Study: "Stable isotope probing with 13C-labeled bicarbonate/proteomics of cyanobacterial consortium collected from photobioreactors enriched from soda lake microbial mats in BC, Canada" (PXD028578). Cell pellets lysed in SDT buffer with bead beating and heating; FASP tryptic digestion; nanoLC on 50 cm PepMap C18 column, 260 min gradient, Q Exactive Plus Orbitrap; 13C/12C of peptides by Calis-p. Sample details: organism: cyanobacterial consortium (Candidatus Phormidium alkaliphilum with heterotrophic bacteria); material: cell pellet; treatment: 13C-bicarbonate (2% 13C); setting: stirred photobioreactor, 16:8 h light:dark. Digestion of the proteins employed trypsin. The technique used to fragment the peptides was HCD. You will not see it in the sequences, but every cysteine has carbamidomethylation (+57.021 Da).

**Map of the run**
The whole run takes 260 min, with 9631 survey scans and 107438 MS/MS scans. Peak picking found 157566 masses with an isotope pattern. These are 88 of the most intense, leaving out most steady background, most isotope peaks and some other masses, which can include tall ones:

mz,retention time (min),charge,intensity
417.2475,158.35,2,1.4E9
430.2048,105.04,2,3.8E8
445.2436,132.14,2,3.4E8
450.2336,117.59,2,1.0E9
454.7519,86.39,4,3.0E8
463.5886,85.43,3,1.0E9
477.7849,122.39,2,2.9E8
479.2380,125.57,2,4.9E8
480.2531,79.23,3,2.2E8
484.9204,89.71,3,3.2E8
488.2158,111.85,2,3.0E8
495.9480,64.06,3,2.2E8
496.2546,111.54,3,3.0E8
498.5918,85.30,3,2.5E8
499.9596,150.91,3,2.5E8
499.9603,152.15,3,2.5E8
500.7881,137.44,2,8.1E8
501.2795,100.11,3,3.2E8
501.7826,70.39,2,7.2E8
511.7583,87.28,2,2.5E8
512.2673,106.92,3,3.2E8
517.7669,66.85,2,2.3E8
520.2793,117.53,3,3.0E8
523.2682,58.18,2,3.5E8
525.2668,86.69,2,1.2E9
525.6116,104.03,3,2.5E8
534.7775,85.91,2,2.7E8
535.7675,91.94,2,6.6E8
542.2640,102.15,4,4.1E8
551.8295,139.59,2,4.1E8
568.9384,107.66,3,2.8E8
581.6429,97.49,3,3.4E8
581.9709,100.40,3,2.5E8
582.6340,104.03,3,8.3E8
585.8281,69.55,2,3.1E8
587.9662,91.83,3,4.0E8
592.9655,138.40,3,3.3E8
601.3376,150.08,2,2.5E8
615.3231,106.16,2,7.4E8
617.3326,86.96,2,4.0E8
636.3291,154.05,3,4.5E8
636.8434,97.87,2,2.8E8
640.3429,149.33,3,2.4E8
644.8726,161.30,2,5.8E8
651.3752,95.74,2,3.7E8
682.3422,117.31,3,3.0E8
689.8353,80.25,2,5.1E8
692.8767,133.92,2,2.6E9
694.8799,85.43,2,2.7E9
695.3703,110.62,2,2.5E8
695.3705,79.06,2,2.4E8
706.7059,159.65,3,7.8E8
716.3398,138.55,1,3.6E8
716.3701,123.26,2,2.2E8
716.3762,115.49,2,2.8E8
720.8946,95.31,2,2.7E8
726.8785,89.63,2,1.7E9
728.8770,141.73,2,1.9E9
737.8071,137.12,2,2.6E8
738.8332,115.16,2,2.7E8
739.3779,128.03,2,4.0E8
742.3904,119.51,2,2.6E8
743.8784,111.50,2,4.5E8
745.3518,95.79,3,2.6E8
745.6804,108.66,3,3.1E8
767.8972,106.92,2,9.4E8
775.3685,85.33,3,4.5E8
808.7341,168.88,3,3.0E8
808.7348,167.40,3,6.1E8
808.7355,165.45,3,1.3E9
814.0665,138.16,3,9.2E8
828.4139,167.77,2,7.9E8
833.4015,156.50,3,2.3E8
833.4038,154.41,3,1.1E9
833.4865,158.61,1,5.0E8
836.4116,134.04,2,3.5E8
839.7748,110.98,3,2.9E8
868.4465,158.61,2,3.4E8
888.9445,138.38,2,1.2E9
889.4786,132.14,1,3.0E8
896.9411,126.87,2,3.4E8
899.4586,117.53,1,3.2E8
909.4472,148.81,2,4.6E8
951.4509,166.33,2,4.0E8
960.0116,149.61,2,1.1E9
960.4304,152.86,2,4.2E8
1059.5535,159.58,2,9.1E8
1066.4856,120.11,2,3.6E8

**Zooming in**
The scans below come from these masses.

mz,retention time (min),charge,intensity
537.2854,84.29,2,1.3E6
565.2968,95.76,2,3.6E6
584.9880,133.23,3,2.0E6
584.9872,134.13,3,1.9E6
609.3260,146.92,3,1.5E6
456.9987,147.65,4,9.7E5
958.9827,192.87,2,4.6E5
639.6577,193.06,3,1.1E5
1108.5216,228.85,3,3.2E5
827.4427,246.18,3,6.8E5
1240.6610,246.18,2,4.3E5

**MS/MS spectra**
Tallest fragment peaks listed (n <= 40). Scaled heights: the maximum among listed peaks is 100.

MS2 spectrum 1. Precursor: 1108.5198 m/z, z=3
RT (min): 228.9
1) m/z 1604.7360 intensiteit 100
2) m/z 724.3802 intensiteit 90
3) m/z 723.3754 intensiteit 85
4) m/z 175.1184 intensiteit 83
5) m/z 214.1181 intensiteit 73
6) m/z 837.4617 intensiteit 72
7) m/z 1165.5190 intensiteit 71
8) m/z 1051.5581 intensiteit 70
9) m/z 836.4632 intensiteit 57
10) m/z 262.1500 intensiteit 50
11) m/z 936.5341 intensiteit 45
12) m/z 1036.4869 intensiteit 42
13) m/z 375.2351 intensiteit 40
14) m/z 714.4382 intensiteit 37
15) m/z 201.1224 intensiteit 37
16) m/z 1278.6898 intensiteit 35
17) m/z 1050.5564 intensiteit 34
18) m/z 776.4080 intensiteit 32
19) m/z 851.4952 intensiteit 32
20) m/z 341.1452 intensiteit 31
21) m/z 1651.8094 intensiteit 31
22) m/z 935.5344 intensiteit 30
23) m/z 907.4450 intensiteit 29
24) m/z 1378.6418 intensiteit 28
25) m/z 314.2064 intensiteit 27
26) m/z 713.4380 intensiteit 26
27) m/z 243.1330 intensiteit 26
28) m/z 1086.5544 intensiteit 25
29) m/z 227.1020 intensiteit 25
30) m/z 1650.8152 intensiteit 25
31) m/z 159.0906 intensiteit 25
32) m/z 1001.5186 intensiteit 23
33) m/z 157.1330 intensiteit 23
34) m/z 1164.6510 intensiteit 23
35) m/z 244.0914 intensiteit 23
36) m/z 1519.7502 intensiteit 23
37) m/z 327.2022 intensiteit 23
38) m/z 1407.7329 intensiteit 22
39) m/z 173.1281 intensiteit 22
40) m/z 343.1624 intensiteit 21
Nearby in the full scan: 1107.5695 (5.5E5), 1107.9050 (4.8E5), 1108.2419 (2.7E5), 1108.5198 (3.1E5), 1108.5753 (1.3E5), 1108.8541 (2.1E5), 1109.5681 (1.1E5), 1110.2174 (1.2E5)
Peptide matches:
1) ALLM[Oxidation]GTLEAQIWCSEPENVEEMCQILSR (confidence 0.90)
Ion assignments:
a2 157.1330
imm. W 159.0906
y1 175.1184
y2 262.1500
int(ILS) 314.2064
int(PEN) 341.1452
int(ENV) 343.1624
y3 375.2351
y6 776.4080
y7 907.4450
y8 1036.4869
y11 1378.6418
y13 1604.7360

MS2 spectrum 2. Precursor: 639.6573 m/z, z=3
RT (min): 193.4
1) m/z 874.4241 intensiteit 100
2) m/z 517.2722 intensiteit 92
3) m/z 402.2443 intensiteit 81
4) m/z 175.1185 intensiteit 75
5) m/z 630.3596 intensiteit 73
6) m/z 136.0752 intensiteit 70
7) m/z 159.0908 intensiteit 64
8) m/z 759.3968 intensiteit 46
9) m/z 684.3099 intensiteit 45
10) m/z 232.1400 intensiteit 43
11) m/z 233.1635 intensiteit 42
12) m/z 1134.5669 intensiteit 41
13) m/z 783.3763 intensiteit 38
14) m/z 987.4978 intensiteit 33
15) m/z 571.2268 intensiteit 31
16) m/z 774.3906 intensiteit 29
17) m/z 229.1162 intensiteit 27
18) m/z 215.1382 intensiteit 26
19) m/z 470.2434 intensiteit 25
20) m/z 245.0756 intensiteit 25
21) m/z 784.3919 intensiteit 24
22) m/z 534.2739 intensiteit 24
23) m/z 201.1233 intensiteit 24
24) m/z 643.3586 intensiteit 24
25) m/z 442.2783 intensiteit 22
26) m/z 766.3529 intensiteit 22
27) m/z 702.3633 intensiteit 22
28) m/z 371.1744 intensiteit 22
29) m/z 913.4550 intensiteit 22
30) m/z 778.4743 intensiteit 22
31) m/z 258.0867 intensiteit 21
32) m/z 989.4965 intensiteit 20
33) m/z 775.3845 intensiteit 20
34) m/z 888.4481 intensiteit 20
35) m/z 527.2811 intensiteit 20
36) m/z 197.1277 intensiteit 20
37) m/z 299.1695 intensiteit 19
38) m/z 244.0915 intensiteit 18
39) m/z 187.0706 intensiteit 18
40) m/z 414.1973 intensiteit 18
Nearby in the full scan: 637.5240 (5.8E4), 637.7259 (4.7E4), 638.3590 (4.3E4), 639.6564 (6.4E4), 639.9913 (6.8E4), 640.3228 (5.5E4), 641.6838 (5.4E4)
Peptide matches:
1) QNAPCIVFIDEIDAVGR (confidence 0.99)
Ion assignments:
y1 175.1185
int(DA) 187.0706
int(ID-CO) 201.1233
int(ID) 229.1162
y2 232.1400
int(DE) 245.0756
int(PCI) 371.1744
y4 402.2443
int(PCIV) 470.2434
y5 517.2722
b5 571.2268
y6 630.3596
b6 684.3099
y7 759.3968
b7-NH3 766.3529
b7 783.3763
y8 874.4241
y9 987.4978
y10 1134.5669

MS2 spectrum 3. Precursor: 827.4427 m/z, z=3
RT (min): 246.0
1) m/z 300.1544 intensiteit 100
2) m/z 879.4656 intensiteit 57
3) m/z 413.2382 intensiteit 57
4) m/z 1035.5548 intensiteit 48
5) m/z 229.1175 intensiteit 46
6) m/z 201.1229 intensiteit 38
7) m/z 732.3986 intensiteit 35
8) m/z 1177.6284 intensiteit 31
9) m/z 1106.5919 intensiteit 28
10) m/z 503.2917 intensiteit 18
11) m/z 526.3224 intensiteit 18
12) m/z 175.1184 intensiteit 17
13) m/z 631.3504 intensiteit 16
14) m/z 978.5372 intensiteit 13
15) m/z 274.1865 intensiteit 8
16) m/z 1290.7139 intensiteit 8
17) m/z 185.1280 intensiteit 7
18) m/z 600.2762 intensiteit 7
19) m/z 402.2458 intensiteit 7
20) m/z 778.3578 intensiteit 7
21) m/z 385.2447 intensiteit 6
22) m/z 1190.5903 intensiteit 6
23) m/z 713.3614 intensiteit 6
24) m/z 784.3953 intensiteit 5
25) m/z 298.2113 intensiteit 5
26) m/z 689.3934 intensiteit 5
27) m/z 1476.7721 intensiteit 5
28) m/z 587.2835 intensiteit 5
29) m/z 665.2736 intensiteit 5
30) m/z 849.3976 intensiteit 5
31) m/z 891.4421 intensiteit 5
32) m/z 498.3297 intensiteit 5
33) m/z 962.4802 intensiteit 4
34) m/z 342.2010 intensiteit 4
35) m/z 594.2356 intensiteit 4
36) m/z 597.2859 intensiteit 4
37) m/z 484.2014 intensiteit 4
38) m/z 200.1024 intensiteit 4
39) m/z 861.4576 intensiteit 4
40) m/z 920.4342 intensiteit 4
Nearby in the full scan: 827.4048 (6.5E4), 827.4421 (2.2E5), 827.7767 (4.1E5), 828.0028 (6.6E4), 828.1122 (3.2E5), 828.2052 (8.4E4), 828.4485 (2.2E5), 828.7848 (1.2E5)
Peptide matches:
1) DLALIYSEVDAIAAGVFTQTQVR (confidence 0.99)
Ion assignments:
y1 175.1184
int(LA) 185.1280
int(AAG) 200.1024
a2 201.1229
b2 229.1175
y2 274.1865
int(LAL) 298.2113
b3 300.1544
a4 385.2447
y3 402.2458
b4 413.2382
a5 498.3297
y4 503.2917
b5 526.3224
y5 631.3504
y6 732.3986
y7-H2O 861.4576
y7 879.4656
y8 978.5372
y9 1035.5548
y10 1106.5919
y11 1177.6284
b11 1190.5903
y12 1290.7139
y14 1476.7721

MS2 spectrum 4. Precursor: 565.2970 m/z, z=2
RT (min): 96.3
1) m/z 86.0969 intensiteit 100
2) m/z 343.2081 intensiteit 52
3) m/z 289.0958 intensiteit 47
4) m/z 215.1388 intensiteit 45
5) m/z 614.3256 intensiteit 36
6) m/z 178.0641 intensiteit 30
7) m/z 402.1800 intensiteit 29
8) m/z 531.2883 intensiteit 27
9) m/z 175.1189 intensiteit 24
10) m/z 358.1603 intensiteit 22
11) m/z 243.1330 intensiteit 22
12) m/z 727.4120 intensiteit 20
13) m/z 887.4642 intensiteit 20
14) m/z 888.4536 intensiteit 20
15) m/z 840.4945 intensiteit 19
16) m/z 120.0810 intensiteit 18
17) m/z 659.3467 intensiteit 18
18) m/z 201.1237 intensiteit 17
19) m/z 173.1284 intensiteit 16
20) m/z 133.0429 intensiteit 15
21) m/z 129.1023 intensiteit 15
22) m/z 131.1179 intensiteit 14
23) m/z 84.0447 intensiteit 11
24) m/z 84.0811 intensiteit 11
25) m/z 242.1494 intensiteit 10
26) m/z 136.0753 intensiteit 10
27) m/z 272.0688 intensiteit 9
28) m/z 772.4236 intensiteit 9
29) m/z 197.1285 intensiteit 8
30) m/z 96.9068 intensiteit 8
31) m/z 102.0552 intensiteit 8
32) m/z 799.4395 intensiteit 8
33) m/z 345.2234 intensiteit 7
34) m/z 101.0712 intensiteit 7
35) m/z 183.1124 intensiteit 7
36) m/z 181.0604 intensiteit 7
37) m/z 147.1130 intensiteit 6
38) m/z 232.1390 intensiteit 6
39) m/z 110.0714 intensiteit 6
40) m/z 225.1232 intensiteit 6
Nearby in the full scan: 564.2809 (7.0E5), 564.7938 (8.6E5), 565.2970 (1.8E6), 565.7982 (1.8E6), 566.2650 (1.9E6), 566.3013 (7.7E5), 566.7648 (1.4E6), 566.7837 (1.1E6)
Peptide matches:
1) LEDLQGELGR (confidence 0.99)
Ion assignments:
imm. E-H2O 84.0447
imm. L/I 86.0969
imm. Q 101.0712
imm. E 102.0552
y1 175.1189
a2 215.1388
b2-H2O 225.1232
y2 232.1390
b2 243.1330
y3 345.2234
b3 358.1603
y5 531.2883
y6 659.3467
y7 772.4236
y8 887.4642

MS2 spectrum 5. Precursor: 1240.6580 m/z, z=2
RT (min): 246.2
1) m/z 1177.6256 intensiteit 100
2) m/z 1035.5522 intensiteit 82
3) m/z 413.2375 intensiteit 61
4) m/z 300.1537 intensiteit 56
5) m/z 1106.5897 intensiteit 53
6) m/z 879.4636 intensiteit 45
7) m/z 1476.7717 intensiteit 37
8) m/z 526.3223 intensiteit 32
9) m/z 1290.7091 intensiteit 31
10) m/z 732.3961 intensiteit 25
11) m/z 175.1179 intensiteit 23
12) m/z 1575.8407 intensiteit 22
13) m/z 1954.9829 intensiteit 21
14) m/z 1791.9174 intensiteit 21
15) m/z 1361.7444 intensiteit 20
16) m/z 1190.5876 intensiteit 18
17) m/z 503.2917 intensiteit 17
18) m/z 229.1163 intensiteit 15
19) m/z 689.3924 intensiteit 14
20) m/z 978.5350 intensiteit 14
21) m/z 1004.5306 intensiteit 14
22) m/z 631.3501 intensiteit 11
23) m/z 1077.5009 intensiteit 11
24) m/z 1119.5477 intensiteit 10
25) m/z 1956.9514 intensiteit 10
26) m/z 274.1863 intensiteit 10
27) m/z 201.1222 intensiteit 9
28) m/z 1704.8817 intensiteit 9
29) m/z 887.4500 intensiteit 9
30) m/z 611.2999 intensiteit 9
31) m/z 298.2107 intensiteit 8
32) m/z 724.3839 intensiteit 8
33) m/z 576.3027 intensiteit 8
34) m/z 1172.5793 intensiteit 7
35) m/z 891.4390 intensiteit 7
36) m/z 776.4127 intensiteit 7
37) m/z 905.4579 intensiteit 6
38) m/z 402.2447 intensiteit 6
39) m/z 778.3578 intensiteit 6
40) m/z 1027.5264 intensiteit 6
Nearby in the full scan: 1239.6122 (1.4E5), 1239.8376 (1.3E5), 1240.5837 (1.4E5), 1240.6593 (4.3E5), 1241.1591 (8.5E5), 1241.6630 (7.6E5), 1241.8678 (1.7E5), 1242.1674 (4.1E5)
Same neutral mass as scan 3, in a different charge state and at about the same time. The peaks in common include scan 3's y6, y7, y8, y9, y10, y11, y12 and y14.
Peptide matches:
1) DLALIYSEVDAIAAGVFTQTQVR (confidence 0.99)
Ion assignments:
y1 175.1179
a2 201.1222
b2 229.1163
y2 274.1863
int(LAL) 298.2107
b3 300.1537
y3 402.2447
b4 413.2375
y4 503.2917
b5 526.3223
y5 631.3501
y6 732.3961
b7 776.4127
y7 879.4636
b8-H2O 887.4500
b8 905.4579
y8 978.5350
b9 1004.5306
y9 1035.5522
y10 1106.5897
b10 1119.5477
b11-H2O 1172.5793
y11 1177.6256
b11 1190.5876
y12 1290.7091
y13 1361.7444
y14 1476.7717
y15 1575.8407
y16 1704.8817
y17 1791.9174
y18 1954.9829

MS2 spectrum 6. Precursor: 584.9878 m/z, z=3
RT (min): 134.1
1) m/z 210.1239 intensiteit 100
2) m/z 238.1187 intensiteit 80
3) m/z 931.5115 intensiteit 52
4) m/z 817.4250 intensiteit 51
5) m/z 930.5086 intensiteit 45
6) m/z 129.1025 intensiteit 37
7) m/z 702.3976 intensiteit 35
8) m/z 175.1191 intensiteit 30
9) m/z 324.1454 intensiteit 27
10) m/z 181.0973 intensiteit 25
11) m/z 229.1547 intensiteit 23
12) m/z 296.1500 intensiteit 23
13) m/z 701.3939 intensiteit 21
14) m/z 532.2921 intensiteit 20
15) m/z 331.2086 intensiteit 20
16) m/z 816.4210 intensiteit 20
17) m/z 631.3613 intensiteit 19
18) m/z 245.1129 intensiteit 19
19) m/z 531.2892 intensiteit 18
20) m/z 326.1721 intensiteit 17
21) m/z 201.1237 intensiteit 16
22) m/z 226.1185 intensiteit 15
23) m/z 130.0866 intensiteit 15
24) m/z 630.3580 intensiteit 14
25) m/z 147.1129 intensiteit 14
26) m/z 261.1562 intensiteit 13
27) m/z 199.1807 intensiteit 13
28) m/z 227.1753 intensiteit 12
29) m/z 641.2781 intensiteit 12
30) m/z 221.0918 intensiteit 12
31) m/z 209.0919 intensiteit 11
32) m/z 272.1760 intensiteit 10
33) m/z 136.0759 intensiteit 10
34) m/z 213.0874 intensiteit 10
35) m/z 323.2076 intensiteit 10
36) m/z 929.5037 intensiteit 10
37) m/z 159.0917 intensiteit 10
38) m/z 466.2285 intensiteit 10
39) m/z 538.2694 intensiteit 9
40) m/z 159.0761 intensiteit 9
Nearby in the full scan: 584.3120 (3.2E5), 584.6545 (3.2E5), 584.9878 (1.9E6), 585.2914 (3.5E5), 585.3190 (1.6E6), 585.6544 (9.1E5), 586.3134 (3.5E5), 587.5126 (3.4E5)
Peptide matches:
1) HWITDVERVELLNK as its M+1 isotope (confidence 0.80)
Ion assignments:
y1-H2O 129.1025
y1-NH3 130.0866
y1 147.1129
imm. W 159.0917
y2 261.1562
a2 296.1500
b2 324.1454
b4 538.2694

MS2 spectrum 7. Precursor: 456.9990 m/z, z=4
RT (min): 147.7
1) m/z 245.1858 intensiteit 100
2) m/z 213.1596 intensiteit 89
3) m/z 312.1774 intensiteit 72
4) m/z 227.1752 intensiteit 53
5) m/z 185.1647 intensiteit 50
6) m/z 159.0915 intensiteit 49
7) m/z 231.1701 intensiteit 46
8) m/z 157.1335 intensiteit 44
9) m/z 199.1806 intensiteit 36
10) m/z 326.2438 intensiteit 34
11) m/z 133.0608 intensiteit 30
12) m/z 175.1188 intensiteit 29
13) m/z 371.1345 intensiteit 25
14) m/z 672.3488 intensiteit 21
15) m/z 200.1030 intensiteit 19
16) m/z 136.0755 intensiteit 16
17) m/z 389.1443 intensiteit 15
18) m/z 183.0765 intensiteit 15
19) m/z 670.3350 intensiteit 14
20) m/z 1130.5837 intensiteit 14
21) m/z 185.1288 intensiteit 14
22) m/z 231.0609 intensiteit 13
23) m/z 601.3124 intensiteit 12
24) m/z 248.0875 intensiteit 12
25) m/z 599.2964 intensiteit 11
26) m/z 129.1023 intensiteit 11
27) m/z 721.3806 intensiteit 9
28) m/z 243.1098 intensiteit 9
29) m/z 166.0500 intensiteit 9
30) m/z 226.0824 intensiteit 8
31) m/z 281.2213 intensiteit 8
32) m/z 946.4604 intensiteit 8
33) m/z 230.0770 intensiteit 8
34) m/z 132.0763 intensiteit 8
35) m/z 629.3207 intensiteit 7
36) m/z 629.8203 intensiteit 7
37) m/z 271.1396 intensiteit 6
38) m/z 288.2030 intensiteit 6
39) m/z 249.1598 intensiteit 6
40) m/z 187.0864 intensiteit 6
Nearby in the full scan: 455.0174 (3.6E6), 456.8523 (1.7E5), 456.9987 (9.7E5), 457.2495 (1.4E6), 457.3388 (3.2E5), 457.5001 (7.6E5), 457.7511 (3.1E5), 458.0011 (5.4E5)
Peptide matches:
1) AQAIALLDRFDALDHR (confidence 0.90)
Ion assignments:
y1 175.1188
b2-NH3 183.0765
b2 200.1030
b3 271.1396
y2 312.1774
y10++ 629.3207
y10++ iso1 629.8203
y12++ 721.3806

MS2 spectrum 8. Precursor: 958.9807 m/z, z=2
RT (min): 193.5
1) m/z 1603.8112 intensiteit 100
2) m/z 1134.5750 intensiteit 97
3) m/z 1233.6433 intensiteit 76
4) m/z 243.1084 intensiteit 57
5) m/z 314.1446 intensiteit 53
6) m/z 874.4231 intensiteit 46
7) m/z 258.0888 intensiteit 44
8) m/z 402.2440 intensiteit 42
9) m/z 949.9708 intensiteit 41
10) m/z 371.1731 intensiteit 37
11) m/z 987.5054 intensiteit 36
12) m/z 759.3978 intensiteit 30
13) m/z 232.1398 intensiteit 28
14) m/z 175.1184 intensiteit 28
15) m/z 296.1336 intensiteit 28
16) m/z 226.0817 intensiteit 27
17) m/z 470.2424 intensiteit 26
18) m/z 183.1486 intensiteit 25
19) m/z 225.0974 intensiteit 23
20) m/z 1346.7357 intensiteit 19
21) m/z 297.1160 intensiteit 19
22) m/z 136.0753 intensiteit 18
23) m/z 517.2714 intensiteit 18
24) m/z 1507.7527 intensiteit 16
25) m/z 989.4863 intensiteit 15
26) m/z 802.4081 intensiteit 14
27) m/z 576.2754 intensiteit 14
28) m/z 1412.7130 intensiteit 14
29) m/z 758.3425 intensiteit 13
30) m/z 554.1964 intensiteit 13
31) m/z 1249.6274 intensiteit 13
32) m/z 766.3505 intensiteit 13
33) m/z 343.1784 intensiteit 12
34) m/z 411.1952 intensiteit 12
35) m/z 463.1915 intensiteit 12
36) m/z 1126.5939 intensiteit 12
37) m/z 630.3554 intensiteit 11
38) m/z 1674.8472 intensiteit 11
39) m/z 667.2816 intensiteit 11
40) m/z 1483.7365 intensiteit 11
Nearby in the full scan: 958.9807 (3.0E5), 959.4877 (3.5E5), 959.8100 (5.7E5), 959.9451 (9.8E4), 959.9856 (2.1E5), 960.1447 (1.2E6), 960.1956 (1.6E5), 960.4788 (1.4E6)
Same neutral mass as scan 2, in a different charge state and at about the same time. Shared peaks include scan 2's y2, y4, y5, y6, y7, y8, y9 and y10.
Peptide matches:
1) QNAPCIVFIDEIDAVGR (confidence 0.99)
Ion assignments:
y1 175.1184
b2-H2O 225.0974
b2-NH3 226.0817
y2 232.1398
b2 243.1084
int(PC) 258.0888
b3-H2O 296.1336
b3-NH3 297.1160
b3 314.1446
int(PCI) 371.1731
y4 402.2440
b4 411.1952
int(PCIV) 470.2424
y5 517.2714
b5-NH3 554.1964
y6 630.3554
b6-NH3 667.2816
y7 759.3978
b7-NH3 766.3505
y14++ 802.4081
y8 874.4231
precursor-H2O++ 949.9708
y9 987.5054
y10 1134.5750
y11 1233.6433
y12 1346.7357
y14 1603.8112
y15 1674.8472

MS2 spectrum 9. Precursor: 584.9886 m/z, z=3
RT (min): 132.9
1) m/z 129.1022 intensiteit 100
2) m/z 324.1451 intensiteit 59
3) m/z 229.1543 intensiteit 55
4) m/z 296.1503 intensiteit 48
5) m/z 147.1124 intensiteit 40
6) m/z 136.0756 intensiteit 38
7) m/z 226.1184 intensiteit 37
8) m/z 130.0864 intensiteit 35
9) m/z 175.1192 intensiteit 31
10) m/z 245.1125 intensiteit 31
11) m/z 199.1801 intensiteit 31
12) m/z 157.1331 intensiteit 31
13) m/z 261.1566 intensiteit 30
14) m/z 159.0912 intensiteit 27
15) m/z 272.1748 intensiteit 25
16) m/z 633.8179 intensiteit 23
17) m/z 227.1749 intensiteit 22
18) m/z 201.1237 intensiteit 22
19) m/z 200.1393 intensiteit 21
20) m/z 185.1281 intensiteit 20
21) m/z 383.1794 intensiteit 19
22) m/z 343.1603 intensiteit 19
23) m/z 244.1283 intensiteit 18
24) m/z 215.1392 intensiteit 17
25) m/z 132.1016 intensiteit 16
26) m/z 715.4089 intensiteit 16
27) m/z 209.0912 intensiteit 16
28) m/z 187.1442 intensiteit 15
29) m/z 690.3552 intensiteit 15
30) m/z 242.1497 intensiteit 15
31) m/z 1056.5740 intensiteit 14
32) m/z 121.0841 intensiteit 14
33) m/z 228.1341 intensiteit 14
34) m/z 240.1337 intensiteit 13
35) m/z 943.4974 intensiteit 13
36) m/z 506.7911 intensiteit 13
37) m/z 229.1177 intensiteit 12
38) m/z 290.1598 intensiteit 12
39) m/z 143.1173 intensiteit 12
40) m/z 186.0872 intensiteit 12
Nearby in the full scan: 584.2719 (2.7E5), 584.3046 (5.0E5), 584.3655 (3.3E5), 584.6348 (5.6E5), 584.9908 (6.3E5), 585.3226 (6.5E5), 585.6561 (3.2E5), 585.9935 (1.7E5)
Peptide matches:
1) HWITDVERVELLNK as its M+1 isotope (confidence 0.60)
Ion assignments:
y1-H2O 129.1022
y1-NH3 130.0864
y1 147.1124
imm. W 159.0912
y2-NH3 244.1283
y2 261.1566
a2 296.1503
b2 324.1451

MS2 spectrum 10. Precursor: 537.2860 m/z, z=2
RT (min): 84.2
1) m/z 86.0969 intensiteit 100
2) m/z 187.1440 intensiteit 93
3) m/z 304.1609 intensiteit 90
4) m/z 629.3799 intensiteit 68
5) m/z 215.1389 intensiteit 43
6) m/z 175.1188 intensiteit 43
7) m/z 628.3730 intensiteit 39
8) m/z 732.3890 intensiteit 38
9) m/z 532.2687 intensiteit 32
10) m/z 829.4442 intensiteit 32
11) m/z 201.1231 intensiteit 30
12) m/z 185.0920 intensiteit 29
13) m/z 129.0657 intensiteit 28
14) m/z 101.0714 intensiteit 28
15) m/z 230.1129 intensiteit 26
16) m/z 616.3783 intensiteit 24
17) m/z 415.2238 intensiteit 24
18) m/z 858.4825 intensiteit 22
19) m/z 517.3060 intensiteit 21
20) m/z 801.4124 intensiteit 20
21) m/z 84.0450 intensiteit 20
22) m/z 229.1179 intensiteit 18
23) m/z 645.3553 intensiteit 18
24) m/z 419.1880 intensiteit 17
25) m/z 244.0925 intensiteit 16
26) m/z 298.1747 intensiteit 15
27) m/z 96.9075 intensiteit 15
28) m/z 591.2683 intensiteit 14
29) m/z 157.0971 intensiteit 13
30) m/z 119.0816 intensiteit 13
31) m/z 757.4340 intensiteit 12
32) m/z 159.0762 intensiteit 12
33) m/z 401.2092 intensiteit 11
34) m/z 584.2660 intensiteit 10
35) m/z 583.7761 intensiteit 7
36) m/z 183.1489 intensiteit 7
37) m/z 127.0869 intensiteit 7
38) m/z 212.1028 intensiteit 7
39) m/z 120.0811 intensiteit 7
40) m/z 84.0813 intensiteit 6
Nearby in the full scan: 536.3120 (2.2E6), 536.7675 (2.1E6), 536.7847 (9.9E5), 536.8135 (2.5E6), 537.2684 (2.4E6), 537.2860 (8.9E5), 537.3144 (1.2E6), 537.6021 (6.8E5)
Peptide matches:
1) ENDVVAIASR (confidence 0.35)
Ion assignments:
imm. E-H2O 84.0450
imm. L/I 86.0969
y1 175.1188
b2 244.0925
y5 517.3060
y6 616.3783

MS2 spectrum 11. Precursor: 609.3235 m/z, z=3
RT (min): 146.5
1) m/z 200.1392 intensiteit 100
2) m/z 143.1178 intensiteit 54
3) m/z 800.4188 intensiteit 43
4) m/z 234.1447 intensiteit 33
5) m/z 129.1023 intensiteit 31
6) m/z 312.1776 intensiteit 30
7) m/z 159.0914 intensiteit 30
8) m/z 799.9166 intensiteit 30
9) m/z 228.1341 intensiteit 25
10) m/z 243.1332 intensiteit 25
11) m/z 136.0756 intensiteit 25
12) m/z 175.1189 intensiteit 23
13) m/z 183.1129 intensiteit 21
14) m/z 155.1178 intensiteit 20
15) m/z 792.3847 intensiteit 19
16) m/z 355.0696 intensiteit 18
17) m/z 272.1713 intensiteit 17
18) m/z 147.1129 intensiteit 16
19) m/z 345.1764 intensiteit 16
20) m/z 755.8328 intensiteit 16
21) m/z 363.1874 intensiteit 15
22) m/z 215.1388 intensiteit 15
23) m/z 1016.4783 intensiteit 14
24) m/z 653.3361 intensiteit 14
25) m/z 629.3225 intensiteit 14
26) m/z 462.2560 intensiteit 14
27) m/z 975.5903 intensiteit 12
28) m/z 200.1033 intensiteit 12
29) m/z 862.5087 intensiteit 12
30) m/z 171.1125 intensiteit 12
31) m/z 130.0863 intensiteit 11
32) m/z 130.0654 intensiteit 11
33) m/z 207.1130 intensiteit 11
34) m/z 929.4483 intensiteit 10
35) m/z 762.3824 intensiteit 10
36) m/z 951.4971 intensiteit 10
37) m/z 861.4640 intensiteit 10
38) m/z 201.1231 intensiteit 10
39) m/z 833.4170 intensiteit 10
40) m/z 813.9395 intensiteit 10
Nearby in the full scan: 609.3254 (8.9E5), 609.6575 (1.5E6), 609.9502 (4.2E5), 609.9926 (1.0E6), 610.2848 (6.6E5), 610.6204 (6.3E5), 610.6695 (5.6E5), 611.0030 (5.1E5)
Peptide matches: unidentified

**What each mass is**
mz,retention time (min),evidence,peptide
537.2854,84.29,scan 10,ENDVVAIASR (only a guess)
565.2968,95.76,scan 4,LEDLQGELGR
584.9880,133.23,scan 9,HWITDVERVELLNK as its M+1 isotope (uncertain)
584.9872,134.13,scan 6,HWITDVERVELLNK as its M+1 isotope (uncertain)
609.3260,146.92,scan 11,unknown
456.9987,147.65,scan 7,AQAIALLDRFDALDHR
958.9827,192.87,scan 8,QNAPCIVFIDEIDAVGR
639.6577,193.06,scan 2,QNAPCIVFIDEIDAVGR
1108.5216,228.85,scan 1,ALLM[Oxidation]GTLEAQIWCSEPENVEEMCQILSR
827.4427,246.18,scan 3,DLALIYSEVDAIAAGVFTQTQVR
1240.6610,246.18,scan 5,DLALIYSEVDAIAAGVFTQTQVR